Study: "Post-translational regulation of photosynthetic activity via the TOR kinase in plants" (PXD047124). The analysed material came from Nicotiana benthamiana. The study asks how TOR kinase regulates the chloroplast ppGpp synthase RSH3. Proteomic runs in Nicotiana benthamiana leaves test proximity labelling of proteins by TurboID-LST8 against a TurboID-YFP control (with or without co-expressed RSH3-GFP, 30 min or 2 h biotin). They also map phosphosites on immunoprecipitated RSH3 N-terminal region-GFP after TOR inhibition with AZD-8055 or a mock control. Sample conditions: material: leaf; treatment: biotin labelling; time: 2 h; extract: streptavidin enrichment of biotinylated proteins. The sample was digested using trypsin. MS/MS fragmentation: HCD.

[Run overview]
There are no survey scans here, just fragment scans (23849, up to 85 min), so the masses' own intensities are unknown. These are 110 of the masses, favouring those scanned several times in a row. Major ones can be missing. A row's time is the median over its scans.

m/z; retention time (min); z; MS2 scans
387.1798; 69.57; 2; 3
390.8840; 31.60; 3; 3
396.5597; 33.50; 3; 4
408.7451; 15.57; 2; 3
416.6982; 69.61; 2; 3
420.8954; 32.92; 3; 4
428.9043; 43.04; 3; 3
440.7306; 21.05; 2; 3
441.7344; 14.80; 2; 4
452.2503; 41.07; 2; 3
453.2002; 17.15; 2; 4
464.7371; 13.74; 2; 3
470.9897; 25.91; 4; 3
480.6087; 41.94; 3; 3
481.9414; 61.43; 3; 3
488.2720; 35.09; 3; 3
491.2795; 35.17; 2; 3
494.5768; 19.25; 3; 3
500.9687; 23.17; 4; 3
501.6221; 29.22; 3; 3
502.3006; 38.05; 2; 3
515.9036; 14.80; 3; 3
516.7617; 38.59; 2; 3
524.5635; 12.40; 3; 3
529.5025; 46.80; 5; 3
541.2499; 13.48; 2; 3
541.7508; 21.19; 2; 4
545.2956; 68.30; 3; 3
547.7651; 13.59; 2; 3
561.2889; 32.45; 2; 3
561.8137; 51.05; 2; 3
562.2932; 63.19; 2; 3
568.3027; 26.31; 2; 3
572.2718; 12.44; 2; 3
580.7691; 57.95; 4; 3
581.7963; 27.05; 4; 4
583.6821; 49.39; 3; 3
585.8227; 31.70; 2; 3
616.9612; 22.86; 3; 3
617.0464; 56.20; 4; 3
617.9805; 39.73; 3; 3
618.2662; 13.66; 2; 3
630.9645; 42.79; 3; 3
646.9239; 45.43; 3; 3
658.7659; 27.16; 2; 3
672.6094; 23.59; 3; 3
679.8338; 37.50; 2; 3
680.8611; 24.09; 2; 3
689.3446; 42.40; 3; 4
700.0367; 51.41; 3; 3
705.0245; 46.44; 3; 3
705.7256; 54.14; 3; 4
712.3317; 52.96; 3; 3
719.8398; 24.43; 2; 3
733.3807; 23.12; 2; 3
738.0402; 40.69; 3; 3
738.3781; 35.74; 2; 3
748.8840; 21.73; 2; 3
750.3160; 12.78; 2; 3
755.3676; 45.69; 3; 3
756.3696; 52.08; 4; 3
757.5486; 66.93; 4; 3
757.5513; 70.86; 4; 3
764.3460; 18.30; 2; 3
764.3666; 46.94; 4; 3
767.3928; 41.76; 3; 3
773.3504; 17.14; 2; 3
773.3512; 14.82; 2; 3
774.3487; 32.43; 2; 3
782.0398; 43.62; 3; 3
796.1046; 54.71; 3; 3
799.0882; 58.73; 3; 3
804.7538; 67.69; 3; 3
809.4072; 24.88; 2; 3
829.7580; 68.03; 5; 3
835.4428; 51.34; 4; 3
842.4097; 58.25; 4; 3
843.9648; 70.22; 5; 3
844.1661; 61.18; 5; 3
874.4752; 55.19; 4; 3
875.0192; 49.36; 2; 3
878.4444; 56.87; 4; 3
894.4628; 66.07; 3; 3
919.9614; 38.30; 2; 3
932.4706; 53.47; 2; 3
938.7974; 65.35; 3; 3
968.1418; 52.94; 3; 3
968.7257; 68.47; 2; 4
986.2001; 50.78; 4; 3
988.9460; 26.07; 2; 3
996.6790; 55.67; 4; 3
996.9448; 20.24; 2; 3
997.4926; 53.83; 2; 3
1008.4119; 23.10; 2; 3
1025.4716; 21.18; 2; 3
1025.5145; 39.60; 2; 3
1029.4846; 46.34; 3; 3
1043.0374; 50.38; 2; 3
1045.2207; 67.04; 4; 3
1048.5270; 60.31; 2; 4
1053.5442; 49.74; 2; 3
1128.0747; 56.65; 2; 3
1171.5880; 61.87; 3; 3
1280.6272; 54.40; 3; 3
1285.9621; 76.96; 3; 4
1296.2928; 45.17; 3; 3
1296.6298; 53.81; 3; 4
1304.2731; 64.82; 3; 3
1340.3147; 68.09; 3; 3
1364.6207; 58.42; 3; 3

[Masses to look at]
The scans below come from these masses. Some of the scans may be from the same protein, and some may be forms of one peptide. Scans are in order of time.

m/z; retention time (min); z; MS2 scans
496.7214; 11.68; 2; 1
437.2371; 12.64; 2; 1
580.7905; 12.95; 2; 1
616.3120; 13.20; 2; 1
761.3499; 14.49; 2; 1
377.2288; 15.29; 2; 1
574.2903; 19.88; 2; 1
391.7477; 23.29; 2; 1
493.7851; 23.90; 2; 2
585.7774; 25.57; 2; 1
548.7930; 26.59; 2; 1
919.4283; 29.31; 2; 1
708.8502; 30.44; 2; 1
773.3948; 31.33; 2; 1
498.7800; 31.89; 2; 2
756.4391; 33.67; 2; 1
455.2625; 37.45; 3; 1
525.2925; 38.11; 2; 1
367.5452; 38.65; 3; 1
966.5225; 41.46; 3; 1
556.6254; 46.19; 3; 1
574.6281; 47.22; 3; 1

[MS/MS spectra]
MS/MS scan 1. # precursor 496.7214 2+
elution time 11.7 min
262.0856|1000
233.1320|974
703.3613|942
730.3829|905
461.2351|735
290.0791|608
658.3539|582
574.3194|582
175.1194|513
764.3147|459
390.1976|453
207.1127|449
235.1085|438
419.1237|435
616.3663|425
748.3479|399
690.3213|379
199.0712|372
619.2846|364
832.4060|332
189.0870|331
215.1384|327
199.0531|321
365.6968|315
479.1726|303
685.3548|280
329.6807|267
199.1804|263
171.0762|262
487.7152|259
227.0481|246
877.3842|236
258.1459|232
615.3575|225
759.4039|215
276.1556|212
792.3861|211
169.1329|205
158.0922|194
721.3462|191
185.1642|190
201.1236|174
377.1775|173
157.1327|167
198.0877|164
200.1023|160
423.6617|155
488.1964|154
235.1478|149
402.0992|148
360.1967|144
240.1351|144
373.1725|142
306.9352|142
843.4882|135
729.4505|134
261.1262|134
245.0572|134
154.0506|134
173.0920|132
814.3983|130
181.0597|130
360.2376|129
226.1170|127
Assigned peaks:
276.1556	y2 +EK
390.1976	y3 +N
461.2351	y4 +A
574.3194	y5 +I
703.3613	y6 +E
832.4060	y7 +E
290.0791	b2 +C[Carbamidomethyl]E
419.1237	b3 +E
258.1459	y2-H2O
373.1725	y3-NH3
685.3548	y6-H2O
814.3983	y7-H2O
262.0856	a2
487.7152	p-H2O++
ID: C[Carbamidomethyl]EEIANEK
Confidence: 0.99
Could also be: none in contention

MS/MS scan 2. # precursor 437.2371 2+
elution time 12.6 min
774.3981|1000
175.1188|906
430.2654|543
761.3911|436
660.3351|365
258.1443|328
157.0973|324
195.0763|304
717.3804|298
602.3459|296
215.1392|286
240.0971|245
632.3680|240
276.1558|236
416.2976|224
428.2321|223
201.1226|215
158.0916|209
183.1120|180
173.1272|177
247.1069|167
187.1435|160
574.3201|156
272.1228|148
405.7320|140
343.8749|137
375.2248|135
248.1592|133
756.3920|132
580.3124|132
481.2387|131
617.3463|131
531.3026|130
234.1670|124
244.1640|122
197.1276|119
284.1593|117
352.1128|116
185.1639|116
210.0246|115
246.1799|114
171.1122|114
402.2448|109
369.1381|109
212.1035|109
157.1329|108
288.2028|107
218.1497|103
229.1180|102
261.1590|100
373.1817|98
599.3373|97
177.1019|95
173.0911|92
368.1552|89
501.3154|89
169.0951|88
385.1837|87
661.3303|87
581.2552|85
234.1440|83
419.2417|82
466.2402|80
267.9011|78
Assigned peaks:
246.1799	y2 +VK
430.2654	y4 +PS
602.3459	y6 +AT
717.3804	y7 +D
774.3981	y8 +G
157.0973	b2 +VG
272.1228	b3 +D
756.3920	y8-H2O
428.2321	p-H2O++
284.1593	internal PSV
ID: VGDATPSVK
Confidence: 0.99
Could also be: none in contention

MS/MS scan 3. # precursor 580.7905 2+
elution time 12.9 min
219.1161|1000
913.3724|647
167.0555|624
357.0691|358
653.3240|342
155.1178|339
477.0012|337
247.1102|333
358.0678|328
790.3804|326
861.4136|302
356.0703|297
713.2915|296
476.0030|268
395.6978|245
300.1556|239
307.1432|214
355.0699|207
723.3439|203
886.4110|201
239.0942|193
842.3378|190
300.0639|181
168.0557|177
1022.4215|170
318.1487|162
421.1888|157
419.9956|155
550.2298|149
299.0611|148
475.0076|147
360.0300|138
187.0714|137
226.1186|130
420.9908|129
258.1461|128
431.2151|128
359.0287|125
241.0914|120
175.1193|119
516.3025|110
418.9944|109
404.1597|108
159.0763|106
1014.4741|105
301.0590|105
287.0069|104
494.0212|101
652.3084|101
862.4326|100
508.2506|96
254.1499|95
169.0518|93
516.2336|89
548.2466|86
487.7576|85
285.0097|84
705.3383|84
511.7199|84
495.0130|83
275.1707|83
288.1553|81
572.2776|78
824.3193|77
Assigned peaks:
275.1707	y2 +QK
653.3240	y6
790.3804	y7 +H
395.6978	y7++
861.4136	y8 +A
431.2151	y8++
487.7576	y9++ +I
187.0714	b2 +DA
300.1556	b3 +I
508.2506	b5 +AH
652.3084	b7 +GS
723.3439	b8 +A
886.4110	b9 +Y
1014.4741	b10 +Q
258.1461	y2-NH3
705.3383	b8-H2O
159.0763	a2
572.2776	p-NH3++
ID: DAIAHGSAYQK
Confidence: 0.99
Could also be: none in contention

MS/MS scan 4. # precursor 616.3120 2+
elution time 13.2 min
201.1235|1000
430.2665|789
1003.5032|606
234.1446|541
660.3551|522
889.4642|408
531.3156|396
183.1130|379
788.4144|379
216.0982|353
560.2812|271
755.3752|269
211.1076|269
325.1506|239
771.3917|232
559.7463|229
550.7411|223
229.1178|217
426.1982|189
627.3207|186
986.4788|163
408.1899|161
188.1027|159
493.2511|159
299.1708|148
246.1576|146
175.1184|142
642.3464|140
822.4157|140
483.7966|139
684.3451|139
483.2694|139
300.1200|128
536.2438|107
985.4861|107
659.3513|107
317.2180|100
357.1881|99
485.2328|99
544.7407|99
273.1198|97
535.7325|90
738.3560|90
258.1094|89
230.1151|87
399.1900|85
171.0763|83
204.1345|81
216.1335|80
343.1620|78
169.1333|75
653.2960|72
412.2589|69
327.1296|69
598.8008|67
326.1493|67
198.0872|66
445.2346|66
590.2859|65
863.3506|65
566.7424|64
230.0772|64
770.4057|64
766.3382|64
Assigned peaks:
234.1446	y2 +SK
430.2665	y4 +PV
531.3156	y5 +T
660.3551	y6 +E
788.4144	y7 +Q
889.4642	y8 +T
445.2346	y8++
1003.5032	y9 +N
229.1178	b2 +EV
343.1620	b3 +N
216.1335	y2-H2O
412.2589	y4-H2O
642.3464	y6-H2O
770.4057	y7-H2O
771.3917	y7-NH3
985.4861	y9-H2O
986.4788	y9-NH3
493.2511	y9-H2O++
211.1076	b2-H2O
325.1506	b3-H2O
426.1982	b4-H2O
201.1235	a2
188.1027	internal NT-CO
198.0872	internal NT-H2O
216.0982	internal NT
230.1151	internal TQ
258.1094	internal QE
ID: EVNTQETPVSK
Confidence: 0.99
Could also be: none in contention

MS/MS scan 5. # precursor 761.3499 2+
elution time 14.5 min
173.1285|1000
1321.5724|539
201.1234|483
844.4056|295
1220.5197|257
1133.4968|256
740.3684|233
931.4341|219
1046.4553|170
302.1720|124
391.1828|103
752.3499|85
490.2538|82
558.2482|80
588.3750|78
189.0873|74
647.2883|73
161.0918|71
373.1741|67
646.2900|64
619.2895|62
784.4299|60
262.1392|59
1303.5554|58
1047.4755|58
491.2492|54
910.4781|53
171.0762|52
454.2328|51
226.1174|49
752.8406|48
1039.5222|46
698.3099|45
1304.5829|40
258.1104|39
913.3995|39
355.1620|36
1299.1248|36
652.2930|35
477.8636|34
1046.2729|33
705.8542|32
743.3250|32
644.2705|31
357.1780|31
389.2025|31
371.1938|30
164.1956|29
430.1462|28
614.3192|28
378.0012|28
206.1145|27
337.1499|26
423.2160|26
Assigned peaks:
262.1392	y2 +DK
391.1828	y3 +E
490.2538	y4 +V
619.2895	y5 +E
844.4056	y7 +PQ
931.4341	y8 +S
1046.4553	y9 +D
1133.4968	y10 +S
1220.5197	y11 +S
1321.5724	y12 +T
201.1234	b2 +TV
302.1720	b3 +T
389.2025	b4 +S
373.1741	y3-H2O
558.2482	y10-H2O++
1303.5554	y12-H2O
652.2930	y12-H2O++
371.1938	b4-H2O
173.1285	a2
752.3499	p-H2O++
752.8406	p-NH3++
161.0918	internal TS-CO
171.0762	internal TS-H2O
189.0873	internal TS
226.1174	internal PQ
258.1104	internal QE
337.1499	internal PQE-H2O
355.1620	internal PQE
357.1780	internal QEV
ID: TVTSSDSPQEVEDK
Confidence: 0.99
Could also be: none in contention

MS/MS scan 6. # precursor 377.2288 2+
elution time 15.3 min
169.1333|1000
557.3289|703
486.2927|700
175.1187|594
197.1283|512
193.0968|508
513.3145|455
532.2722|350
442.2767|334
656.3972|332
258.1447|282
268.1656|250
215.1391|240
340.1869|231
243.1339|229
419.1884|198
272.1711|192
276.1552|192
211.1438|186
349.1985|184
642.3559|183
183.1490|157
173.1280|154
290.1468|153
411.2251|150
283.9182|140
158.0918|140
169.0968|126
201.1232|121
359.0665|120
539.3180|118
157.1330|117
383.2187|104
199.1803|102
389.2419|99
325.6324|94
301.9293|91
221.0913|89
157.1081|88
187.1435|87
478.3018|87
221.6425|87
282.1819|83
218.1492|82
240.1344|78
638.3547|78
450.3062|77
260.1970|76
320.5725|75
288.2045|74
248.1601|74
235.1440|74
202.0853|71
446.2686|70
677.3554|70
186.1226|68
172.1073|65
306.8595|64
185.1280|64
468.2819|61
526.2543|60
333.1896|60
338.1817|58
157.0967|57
Assigned peaks:
276.1552	y2 +EK
389.2419	y3 +L
486.2927	y4 +P
557.3289	y5 +A
656.3972	y6 +V
197.1283	b2 +PV
268.1656	b3 +A
478.3018	b5 +PL
258.1447	y2-H2O
468.2819	y4-H2O
539.3180	y5-H2O
169.1333	a2
450.3062	a5
282.1819	internal APL
340.1869	internal PLE
411.2251	internal APLE
ID: PVAPLEK
Confidence: 0.98
Could also be: none in contention

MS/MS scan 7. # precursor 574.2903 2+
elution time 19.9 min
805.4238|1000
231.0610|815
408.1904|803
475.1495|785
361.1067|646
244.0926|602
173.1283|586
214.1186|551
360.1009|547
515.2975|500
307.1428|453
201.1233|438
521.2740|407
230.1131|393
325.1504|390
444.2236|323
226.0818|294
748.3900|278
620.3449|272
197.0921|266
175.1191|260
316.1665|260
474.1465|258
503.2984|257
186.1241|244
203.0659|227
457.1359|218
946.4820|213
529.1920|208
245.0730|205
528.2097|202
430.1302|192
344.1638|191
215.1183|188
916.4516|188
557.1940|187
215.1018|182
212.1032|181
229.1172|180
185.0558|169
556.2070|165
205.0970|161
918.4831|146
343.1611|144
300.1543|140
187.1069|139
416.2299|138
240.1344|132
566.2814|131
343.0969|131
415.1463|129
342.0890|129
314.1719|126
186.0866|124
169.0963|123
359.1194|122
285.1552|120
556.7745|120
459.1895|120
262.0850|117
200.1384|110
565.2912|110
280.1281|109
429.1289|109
Assigned peaks:
307.1428	y2 +C[Carbamidomethyl]K
408.1904	y3 +T
521.2740	y4 +I
620.3449	y5 +V
805.4238	y7 +GQ
215.1018	b2 +[Acetyl]-AT
343.1611	b3 +Q
916.4516	y8-NH3
197.0921	b2-H2O
325.1504	b3-H2O
187.1069	a2
565.2912	p-H2O++
285.1552	internal GQV
ID: [Acetyl]-ATQGQVITC[Carbamidomethyl]K
Confidence: 0.99
Could also be: none in contention

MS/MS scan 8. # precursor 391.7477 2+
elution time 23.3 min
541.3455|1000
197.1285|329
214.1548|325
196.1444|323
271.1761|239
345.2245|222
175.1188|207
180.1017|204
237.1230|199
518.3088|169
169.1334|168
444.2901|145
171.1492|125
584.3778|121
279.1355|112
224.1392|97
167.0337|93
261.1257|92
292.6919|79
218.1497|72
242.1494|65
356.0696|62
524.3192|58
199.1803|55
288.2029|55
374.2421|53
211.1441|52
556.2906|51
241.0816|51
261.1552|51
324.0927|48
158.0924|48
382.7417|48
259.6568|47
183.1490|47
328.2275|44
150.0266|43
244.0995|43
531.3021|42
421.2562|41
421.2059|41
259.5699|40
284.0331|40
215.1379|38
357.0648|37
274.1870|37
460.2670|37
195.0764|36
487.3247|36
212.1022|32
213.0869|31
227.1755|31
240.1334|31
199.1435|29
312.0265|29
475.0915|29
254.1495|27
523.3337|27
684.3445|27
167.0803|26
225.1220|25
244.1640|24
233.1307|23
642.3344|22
Assigned peaks:
175.1188	y1 +R
288.2029	y2 +L
345.2245	y3 +G
444.2901	y4 +V
541.3455	y5 +P
271.1761	y5++
242.1494	b2 +QL
158.0924	y1-NH3
524.3192	y5-NH3
224.1392	b2-H2O
225.1220	b2-NH3
214.1548	a2
382.7417	p-H2O++
169.1334	internal PV-CO
183.1490	internal LP-CO
197.1285	internal PV
211.1441	internal LP
254.1495	internal PVG
ID: QLPVGLR
Confidence: 0.99
Could also be: none in contention

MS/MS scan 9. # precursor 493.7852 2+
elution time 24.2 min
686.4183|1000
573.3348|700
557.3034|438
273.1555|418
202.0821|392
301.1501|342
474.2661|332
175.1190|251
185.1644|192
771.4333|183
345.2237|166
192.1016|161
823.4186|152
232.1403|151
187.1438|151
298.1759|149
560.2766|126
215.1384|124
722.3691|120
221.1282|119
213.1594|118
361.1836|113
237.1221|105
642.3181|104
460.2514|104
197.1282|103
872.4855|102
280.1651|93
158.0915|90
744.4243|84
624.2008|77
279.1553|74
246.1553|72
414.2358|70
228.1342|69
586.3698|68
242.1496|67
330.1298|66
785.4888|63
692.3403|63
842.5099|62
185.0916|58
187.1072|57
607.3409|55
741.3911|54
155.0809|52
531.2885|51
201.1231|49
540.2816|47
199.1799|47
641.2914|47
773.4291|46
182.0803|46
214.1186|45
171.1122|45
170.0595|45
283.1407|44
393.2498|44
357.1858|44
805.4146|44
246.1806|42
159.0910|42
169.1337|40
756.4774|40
Assigned peaks:
175.1190	y1 +R
232.1403	y2 +G
361.1836	y3 +E
474.2661	y4 +L
573.3348	y5 +V
686.4183	y6 +I
785.4888	y7 +V
393.2498	y7++
842.5099	y8 +G
202.0821	b3 +SGG
301.1501	b4 +V
414.2358	b5 +I
158.0915	y1-NH3
283.1407	b4-H2O
273.1555	a4
185.1644	internal VI-CO
213.1594	internal VI
214.1186	internal GGV
ID: SGGVIVLEGR
Confidence: 0.99
Could also be: none in contention

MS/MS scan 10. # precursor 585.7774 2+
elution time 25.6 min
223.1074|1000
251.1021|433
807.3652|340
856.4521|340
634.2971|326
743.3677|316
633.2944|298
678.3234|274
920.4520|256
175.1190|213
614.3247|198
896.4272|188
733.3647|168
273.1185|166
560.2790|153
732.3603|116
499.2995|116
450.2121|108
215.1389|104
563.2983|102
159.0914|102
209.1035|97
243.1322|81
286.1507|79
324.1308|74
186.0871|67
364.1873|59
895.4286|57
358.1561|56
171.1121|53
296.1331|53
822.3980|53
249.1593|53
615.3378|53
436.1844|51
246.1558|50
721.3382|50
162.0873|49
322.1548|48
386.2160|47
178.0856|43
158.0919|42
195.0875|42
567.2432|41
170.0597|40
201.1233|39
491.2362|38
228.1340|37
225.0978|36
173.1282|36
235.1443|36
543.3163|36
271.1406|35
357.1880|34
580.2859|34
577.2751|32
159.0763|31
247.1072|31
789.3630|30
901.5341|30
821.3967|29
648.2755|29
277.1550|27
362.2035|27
Assigned peaks:
175.1190	y1 +R
322.1548	y2 +M[Oxidation]
450.2121	y3 +Q
563.2983	y4 +I
678.3234	y5 +D
807.3652	y6 +E
920.4520	y7 +L
251.1021	b2 +SY
364.1873	b3 +L
721.3382	b6 +EDI
158.0919	y1-NH3
386.2160	y3-CH4SO
499.2995	y4-CH4SO
614.3247	y5-CH4SO
743.3677	y6-CH4SO
789.3630	y6-H2O
856.4521	y7-CH4SO
223.1074	a2
215.1389	internal LE-CO
243.1322	internal LE
249.1593	internal YL-CO
277.1550	internal YL
ID: SYLEDIQM[Oxidation]R
Confidence: 0.99
Could also be: none in contention

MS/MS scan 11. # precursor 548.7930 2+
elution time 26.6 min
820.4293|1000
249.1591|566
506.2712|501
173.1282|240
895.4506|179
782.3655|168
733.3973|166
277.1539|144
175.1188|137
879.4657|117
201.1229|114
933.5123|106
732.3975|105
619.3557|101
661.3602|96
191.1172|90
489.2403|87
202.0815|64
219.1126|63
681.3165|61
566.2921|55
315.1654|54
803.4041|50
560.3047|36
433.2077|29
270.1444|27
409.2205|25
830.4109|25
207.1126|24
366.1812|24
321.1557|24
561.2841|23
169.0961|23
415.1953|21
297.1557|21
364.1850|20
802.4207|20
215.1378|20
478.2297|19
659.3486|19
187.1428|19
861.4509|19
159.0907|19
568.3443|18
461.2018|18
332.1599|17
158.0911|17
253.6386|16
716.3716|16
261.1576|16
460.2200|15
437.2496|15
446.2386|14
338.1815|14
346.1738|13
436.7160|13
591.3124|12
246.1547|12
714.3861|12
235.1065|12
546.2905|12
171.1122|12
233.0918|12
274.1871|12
Assigned peaks:
506.2712	y4
253.6386	y4++
619.3557	y5 +I
733.3973	y6 +N
820.4293	y7 +S
933.5123	y8 +L
277.1539	b2 +YL
364.1850	b3 +S
478.2297	b4 +N
591.3124	b5 +I
489.2403	y4-NH3
716.3716	y6-NH3
802.4207	y7-H2O
803.4041	y7-NH3
346.1738	b3-H2O
460.2200	b4-H2O
461.2018	b4-NH3
249.1591	a2
173.1282	internal LS-CO
201.1229	internal LS
202.0815	internal SN
297.1557	internal LSN-H2O
315.1654	internal LSN
ID: YLSNIMDLK
Confidence: 0.90
Could also be: none in contention

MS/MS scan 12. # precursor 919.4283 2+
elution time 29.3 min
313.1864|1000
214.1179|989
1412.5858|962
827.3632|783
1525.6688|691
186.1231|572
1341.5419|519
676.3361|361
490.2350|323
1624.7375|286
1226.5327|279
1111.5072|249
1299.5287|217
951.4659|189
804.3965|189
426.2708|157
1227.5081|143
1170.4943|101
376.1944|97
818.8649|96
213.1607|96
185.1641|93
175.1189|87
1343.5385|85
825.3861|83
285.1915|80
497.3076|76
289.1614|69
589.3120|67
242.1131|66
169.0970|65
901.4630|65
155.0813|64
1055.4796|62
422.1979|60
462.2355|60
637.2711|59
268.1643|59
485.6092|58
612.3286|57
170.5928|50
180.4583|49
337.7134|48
Assigned peaks:
175.1189	y1 +R
289.1614	y3 +GG
376.1944	y4 +S
490.2350	y5 +N
676.3361	y7 +SV
804.3965	y8 +Q
951.4659	y9 +F
1226.5327	y11 +DC[Carbamidomethyl]
1341.5419	y12 +D
1412.5858	y13 +A
1525.6688	y14 +I
1624.7375	y15 +V
214.1179	b2 +NV
313.1864	b3 +V
426.2708	b4 +I
497.3076	b5 +A
612.3286	b6 +D
186.1231	a2
285.1915	a3
185.1641	internal VI-CO
213.1607	internal VI
462.2355	internal FQSV
ID: NVVIADDC[Carbamidomethyl]FQSVNSGGR
Confidence: 0.99
Could also be: none in contention

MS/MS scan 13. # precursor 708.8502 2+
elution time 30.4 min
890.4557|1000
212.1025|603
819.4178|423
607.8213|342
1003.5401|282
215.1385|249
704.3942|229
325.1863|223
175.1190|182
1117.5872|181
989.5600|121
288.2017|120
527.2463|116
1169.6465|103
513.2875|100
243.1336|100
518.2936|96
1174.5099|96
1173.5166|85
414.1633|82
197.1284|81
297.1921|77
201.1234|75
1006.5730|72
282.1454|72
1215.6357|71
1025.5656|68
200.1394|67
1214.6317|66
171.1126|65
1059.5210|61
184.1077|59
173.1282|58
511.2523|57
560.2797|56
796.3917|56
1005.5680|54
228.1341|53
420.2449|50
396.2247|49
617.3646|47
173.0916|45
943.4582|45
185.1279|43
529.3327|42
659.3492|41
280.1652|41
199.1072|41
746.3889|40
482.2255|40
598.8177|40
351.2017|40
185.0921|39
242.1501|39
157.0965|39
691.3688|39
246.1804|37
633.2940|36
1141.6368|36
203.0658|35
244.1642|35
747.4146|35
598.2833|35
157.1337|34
Assigned peaks:
175.1190	y1 +R
288.2017	y2 +L
518.2936	y4 +TE
617.3646	y5 +V
704.3942	y6 +S
819.4178	y7 +D
890.4557	y8 +A
1003.5401	y9 +L
1117.5872	y10 +N
1214.6317	y11 +P
607.8213	y11++
203.0658	b2 +SD
414.1633	b4 +PN
527.2463	b5 +L
598.2833	b6 +A
598.8177	y11-H2O++
157.1337	internal LA-CO
173.1282	internal VT-CO
184.1077	internal PN-CO
185.1279	internal LA
200.1394	internal NL-CO
201.1234	internal VT
212.1025	internal PN
215.1385	internal EL-CO
228.1341	internal NL
243.1336	internal EL
325.1863	internal PNL
396.2247	internal PNLA
511.2523	internal PNLAD
1215.6357	y11 iso1
ID: SDPNLADSVTELR
Confidence: 0.99
Could also be: none in contention

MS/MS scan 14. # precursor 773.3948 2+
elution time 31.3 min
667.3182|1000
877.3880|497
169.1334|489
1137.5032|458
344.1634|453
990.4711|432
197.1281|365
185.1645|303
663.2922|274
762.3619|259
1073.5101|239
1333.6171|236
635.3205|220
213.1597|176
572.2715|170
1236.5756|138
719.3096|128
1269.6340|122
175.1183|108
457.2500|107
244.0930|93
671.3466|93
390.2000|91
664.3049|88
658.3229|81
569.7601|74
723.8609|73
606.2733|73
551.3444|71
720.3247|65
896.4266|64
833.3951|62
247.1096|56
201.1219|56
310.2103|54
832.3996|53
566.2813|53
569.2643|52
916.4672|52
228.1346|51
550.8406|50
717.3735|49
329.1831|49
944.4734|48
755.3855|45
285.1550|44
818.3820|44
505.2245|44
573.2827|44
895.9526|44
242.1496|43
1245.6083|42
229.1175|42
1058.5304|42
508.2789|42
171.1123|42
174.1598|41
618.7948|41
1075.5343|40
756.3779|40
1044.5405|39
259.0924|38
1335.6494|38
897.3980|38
Assigned peaks:
390.2000	y3 +NEK
505.2245	y4 +D
606.2733	y5 +T
663.2922	y6 +G
762.3619	y7 +V
877.3880	y8 +D
990.4711	y9 +I
1137.5032	y10 +M[Oxidation]
569.2643	y10++
1236.5756	y11 +V
618.7948	y11++
1333.6171	y12 +P
667.3182	y12++
723.8609	y13++ +L
213.1597	b2 +VL
310.2103	b3 +P
1073.5101	y10-CH4SO
1269.6340	y12-CH4SO
635.3205	y12-CH4SO++
185.1645	a2
169.1334	internal PV-CO
197.1281	internal PV
201.1219	internal ID-CO
229.1175	internal ID
244.0930	internal NE
247.1096	internal VM[Oxidation]
344.1634	internal PVM[Oxidation]
457.2500	internal LPVM[Oxidation]
572.2715	internal PVM[Oxidation]ID
671.3466	internal PVM[Oxidation]IDV
ID: VLPVM[Oxidation]IDVGTDNEK
Confidence: 0.99
Could also be: none in contention

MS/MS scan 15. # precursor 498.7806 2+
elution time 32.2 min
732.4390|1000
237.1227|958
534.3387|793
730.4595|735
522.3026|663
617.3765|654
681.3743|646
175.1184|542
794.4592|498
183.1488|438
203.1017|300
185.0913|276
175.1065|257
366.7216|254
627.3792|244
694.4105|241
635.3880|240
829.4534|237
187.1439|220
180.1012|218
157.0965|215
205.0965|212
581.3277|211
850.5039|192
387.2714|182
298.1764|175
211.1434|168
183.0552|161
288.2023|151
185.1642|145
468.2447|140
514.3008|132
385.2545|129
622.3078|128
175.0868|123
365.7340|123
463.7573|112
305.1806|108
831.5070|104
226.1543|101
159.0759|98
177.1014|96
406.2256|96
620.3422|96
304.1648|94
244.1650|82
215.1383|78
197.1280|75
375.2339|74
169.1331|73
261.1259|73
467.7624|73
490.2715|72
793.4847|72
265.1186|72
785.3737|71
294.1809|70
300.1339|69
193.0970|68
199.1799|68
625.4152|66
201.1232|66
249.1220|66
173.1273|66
Assigned peaks:
175.1184	y1 +R
288.2023	y2 +I
387.2714	y3 +V
534.3387	y4 +F
681.3743	y5 +M[Oxidation]
794.4592	y6 +L
203.1017	b2 +TT
617.3765	y5-CH4SO
730.4595	y6-CH4SO
831.5070	y7-CH4SO
185.0913	b2-H2O
298.1764	b3-H2O
175.1065	a2
490.2715	p-NH3++
ID: TTLM[Oxidation]FVIR
Confidence: 0.99
Could also be: none in contention
Another precursor seems to contribute: TYPIFTVR/2 at m/z 498.78, with b2 265.1186, y3 375.2339, y4 522.3026, y5 635.3880, y6 732.4390

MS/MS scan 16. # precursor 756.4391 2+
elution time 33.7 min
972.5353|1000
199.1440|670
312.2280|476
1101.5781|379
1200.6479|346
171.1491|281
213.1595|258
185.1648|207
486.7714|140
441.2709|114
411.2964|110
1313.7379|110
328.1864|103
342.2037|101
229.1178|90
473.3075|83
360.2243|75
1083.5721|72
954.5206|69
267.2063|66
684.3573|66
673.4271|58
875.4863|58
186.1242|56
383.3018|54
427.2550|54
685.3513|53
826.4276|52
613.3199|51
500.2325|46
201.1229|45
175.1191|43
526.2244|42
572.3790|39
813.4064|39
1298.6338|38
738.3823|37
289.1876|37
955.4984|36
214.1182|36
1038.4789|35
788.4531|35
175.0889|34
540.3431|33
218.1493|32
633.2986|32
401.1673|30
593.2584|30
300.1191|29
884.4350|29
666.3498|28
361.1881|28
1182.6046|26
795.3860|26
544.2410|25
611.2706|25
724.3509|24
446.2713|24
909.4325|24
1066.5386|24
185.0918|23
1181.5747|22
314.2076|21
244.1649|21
Assigned peaks:
218.1493	y2 +AK
289.1876	y3 +A
360.2243	y4 +A
473.3075	y5 +L
572.3790	y6 +V
673.4271	y7 +T
788.4531	y8 +D
875.4863	y9 +S
972.5353	y10 +P
486.7714	y10++
1101.5781	y11 +E
1200.6479	y12 +V
1313.7379	y13 +I
199.1440	b2 +VV
312.2280	b3 +I
411.2964	b4 +V
540.3431	b5 +E
201.1229	y2-NH3
954.5206	y10-H2O
1083.5721	y11-H2O
171.1491	a2
383.3018	a4
185.0918	internal PS
185.1648	internal VI-CO
213.1595	internal VI
214.1182	internal AAA
229.1178	internal VE
300.1191	internal PSD
314.2076	internal TVL
342.2037	internal IVE
401.1673	internal PSDT
441.2709	internal VIVE
500.2325	internal PSDTV
613.3199	internal PSDTVL
ID: VVIVEPSDTVLAAAK
Confidence: 0.99
Could also be: none in contention

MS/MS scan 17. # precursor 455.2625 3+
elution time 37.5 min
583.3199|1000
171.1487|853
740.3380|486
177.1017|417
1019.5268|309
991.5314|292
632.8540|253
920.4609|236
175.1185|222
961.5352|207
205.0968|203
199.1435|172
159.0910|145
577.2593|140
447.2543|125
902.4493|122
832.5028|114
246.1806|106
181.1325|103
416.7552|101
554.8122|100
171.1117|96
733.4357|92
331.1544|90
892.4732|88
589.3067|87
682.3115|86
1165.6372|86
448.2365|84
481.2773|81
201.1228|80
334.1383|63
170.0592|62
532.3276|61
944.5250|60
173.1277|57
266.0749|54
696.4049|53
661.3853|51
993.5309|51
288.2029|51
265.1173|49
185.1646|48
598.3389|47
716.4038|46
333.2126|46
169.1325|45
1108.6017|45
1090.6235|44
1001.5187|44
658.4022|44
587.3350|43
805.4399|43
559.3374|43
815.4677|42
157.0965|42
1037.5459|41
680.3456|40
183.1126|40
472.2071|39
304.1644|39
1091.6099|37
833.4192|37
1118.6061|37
Assigned peaks:
246.1806	y2 +VK
333.2126	y3 +S
733.4357	y6 +RPF
832.5028	y7 +V
416.7552	y7++
961.5352	y8 +E
481.2773	y8++
1108.6017	y9 +F
554.8122	y9++
1165.6372	y10 +G
583.3199	y10++
632.8540	y11++ +V
199.1435	b2 +VV
1118.6061	b10
716.4038	y6-NH3
815.4677	y7-NH3
944.5250	y8-NH3
181.1325	b2-H2O
171.1487	a2
157.0965	internal VG
177.1017	internal GF-CO
205.0968	internal GF
304.1644	internal VGF
334.1383	internal GFE
ID: VVGFEVRPFSVK
Confidence: 0.99
Could also be: none in contention

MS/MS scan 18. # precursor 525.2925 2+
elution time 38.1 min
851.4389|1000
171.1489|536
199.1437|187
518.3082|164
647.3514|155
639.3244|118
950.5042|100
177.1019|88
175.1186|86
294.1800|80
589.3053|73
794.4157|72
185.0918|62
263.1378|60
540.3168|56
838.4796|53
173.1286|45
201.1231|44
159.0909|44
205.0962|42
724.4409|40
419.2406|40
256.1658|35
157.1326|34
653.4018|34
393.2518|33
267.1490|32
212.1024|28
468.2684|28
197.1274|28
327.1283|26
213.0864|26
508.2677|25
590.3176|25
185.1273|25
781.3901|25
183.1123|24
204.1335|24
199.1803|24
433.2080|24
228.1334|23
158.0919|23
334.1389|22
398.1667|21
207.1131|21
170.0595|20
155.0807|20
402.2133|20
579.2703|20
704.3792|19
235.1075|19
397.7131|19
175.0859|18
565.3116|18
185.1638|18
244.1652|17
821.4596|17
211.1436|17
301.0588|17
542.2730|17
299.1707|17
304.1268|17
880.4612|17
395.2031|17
Against scan 17, this peptide measures about 314.20 Da lighter. Recurring here: scan 17's b2. Moved by the same mass, divided by the ion's charge: that scan's y6 to 419.2406 (y3 here), y7 to 518.3082 (y4 here), y8 to 647.3514 (y5 here), y9 to 794.4157 (y6 here), y9++ to 397.7131 (y6++ here).
Assigned peaks:
263.1378	y2 +PF
419.2406	y3 +R
518.3082	y4 +V
647.3514	y5 +E
794.4157	y6 +F
397.7131	y6++
851.4389	y7 +G
950.5042	y8 +V
199.1437	b2 +VV
256.1658	b3 +G
402.2133	y3-NH3
171.1489	a2
177.1019	internal GF-CO
205.0962	internal GF
334.1389	internal GFE
433.2080	internal VGFE
ID: VVGFEVRPF
Confidence: 0.99
Could also be: none in contention

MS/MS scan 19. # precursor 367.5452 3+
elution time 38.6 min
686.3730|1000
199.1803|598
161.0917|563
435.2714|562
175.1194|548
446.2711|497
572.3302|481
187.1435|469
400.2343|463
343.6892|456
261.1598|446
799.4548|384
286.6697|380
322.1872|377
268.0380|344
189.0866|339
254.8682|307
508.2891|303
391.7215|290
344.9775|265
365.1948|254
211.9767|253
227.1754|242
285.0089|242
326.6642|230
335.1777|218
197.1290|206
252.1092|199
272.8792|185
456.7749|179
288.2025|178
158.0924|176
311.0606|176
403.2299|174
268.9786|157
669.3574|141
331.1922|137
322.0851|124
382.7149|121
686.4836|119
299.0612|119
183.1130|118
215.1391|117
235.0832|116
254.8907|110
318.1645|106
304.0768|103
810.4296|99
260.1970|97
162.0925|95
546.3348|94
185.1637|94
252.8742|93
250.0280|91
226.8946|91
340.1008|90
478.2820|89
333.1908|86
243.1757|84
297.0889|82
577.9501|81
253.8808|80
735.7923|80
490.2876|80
Assigned peaks:
175.1194	y1 +R
322.1872	y2 +F
435.2714	y3 +L
572.3302	y4 +H
286.6697	y4++
686.3730	y5 +N
343.6892	y5++
799.4548	y6 +L
400.2343	y6++
456.7749	y7++ +L
189.0866	b2 +ST
158.0924	y1-NH3
335.1777	y5-NH3++
391.7215	y6-NH3++
161.0917	a2
187.1435	internal TL-CO
197.1290	internal TL-H2O
199.1803	internal LL-CO
215.1391	internal TL
227.1754	internal LL
252.1092	internal NH
261.1598	internal LF
365.1948	internal LNH
ID: STLLNHLFR
Confidence: 0.99
Could also be: none in contention

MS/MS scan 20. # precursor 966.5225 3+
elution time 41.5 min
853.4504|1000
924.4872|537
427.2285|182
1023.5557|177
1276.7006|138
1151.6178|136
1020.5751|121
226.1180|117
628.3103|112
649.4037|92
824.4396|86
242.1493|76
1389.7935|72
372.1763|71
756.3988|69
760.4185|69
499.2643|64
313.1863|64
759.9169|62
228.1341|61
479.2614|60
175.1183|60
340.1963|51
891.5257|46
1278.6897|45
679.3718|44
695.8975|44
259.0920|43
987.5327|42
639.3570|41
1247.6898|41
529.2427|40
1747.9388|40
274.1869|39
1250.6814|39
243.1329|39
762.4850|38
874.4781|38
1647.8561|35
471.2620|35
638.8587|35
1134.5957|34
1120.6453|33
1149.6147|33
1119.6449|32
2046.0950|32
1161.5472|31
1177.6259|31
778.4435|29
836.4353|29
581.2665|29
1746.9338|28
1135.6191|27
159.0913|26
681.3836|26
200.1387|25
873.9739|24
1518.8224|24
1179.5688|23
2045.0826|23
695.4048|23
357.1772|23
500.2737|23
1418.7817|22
Assigned peaks: -
ID: none found

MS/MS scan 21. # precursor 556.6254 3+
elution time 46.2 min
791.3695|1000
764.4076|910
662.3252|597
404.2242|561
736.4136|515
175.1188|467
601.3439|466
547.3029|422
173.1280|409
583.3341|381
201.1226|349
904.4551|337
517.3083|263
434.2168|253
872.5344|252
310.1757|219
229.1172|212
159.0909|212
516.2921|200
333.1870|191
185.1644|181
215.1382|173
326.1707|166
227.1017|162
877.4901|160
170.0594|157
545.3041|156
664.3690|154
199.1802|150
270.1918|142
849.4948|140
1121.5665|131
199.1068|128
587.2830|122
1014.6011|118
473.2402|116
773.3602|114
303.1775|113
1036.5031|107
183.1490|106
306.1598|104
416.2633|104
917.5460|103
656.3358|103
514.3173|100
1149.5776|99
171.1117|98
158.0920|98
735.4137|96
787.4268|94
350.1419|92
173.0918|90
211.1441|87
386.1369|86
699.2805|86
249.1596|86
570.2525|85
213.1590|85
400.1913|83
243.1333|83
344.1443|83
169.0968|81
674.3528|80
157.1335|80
Assigned peaks:
175.1188	y1 +R
306.1598	y2 +M
434.2168	y3 +Q
547.3029	y4 +I
662.3252	y5 +D
791.3695	y6 +E
904.4551	y7 +L
270.1918	b2 +RI
514.3173	b4 +PF
601.3439	b5 +S
764.4076	b6 +Y
877.4901	b7 +L
1121.5665	b9 +ED
158.0920	y1-NH3
773.3602	y6-H2O
583.3341	b5-H2O
736.4136	a6
849.4948	a7
183.1490	internal IP-CO
201.1226	internal DI-CO
211.1441	internal IP
215.1382	internal LE-CO
229.1172	internal DI
243.1333	internal LE
ID: RIPFSYLEDIQMR
Confidence: 0.99
Could also be: none in contention

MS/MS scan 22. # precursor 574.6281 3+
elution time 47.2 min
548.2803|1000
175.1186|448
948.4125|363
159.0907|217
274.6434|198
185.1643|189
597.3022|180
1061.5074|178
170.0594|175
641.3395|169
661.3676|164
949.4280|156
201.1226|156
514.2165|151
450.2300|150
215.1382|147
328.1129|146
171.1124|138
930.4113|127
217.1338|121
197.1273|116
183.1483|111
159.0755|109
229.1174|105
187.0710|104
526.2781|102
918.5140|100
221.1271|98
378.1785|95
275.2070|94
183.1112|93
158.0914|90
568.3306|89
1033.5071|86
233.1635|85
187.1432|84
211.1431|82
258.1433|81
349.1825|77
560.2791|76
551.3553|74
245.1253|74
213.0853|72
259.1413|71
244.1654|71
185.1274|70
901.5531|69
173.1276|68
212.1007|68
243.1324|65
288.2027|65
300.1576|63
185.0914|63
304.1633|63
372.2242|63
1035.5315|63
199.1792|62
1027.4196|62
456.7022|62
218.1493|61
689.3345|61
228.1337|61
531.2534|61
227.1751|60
Assigned peaks:
175.1186	y1 +R
304.1633	y2 +E
548.2803	y4 +PF
274.6434	y4++
661.3676	y5 +L
918.5140	y8 +SGL
526.2781	b5
689.3345	b6 +Y
948.4125	b9 +DSG
1061.5074	b10 +L
531.2534	b10++
158.0914	y1-NH3
930.4113	b9-H2O
1033.5071	a10
258.1433	internal SGL
ID: FAHGLYDSGLLPFER
Confidence: 0.99
Could also be: none in contention

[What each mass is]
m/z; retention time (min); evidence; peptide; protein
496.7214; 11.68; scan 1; C[Carbamidomethyl]EEIANEK; Protein ROOT HAIR DEFECTIVE 3 homolog (A0A1U7W4M5)
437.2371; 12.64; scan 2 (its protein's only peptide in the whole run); VGDATPSVK; Splicing factor 3B subunit 1 (A0A1U7WH24) (rests on one peptide)
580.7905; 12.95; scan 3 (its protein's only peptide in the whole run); DAIAHGSAYQK; TPC1B (or a close relative) (rests on one peptide)
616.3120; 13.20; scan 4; EVNTQETPVSK; CBS domain-containing protein CBSCBSPB5-like (A0A1U7VX48)
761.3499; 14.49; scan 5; TVTSSDSPQEVEDK; Transmembrane 9 superfamily member (A0A1U7VDB1)
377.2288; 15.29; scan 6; PVAPLEK; S-(hydroxymethyl)glutathione dehydrogenase (A0A1U7Y0I8)
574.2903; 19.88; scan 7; [Acetyl]-ATQGQVITC[Carbamidomethyl]K; S-(hydroxymethyl)glutathione dehydrogenase (A0A1U7Y0I8)
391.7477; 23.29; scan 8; QLPVGLR; Uncharacterized protein LOC104239698 isoform X1 (A0A1U7Y0E6)
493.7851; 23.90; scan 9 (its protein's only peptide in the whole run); SGGVIVLEGR; Probable acyl-activating enzyme 16, chloroplastic (A0A1U7XQY9) (rests on one peptide)
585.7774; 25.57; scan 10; SYLEDIQM[Oxidation]R; Vesicle-associated membrane protein 714 isoform X1 (A0A1U7XR09)
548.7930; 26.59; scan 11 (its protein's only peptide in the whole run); YLSNIMDLK; ARGOS-like protein (A0A1U7W918) (rests on one peptide)
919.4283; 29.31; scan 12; NVVIADDC[Carbamidomethyl]FQSVNSGGR; Outer envelope protein 64, chloroplastic (A0A1U7X2S2)
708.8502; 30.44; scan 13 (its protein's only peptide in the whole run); SDPNLADSVTELR; Photosystem II repair protein PSB27-H1, chloroplastic (A0A1U7XMA9) (rests on one peptide)
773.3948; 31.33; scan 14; VLPVM[Oxidation]IDVGTDNEK; NAD-dependent malic enzyme, mitochondrial (A0AC58UJE0)
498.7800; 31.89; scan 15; TTLM[Oxidation]FVIR; Protein ROOT HAIR DEFECTIVE 3 homolog (A0A1U7W4M5)
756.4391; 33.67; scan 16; VVIVEPSDTVLAAAK; CBS domain-containing protein CBSCBSPB5-like (A0A1U7VX48)
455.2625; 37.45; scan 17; VVGFEVRPFSVK; Transmembrane 9 superfamily member (A0A1U7VDB1)
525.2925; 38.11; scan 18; VVGFEVRPF; Transmembrane 9 superfamily member (A0A1U7VDB1)
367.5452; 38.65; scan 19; STLLNHLFR; Protein ROOT HAIR DEFECTIVE 3 homolog (A0A1U7W4M5)
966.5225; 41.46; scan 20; no label; -
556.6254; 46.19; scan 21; RIPFSYLEDIQMR; Vesicle-associated membrane protein 714 isoform X1 (A0A1U7XR09)
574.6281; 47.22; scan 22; FAHGLYDSGLLPFER; Uncharacterized protein LOC104239698 isoform X1 (A0A1U7Y0E6)

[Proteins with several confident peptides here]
- Scans 1, 15 and 19: 3 peptides of Protein ROOT HAIR DEFECTIVE 3 homolog (LOC104220115, A0A1U7W4M5, Nicotiana sylvestris). These scans cover residues 56-64, 166-173 and 294-301 of its 819 residues.
- Scans 4 and 16: 2 peptides of CBS domain-containing protein CBSCBSPB5-like (LOC104222767, A0A1U7VX48, Nicotiana sylvestris). These scans cover residues 121-131 and 240-254 of its 553 residues.
- Scans 5, 17 and 18: 3 peptides of Transmembrane 9 superfamily member (LOC104217499, A0A1U7VDB1, Nicotiana sylvestris). These scans cover residues 318-329 and 352-365 of its 762 residues.
- Scans 6 and 7: 2 peptides of S-(hydroxymethyl)glutathione dehydrogenase (LOC104239734, A0A1U7Y0I8, Nicotiana sylvestris). These scans cover residues 2-11 and 165-171 of its 379 residues.
- Scans 8 and 22: 2 peptides of Uncharacterized protein LOC104239698 isoform X1 (LOC104239698, A0A1U7Y0E6, Nicotiana sylvestris). These scans cover residues 1019-1025 and 1093-1107 of its 1566 residues.
- Scans 10 and 21: 2 peptides of Vesicle-associated membrane protein 714 isoform X1 (LOC104237012, A0A1U7XR09, Nicotiana sylvestris). These scans cover residues 74-86 of its 220 residues.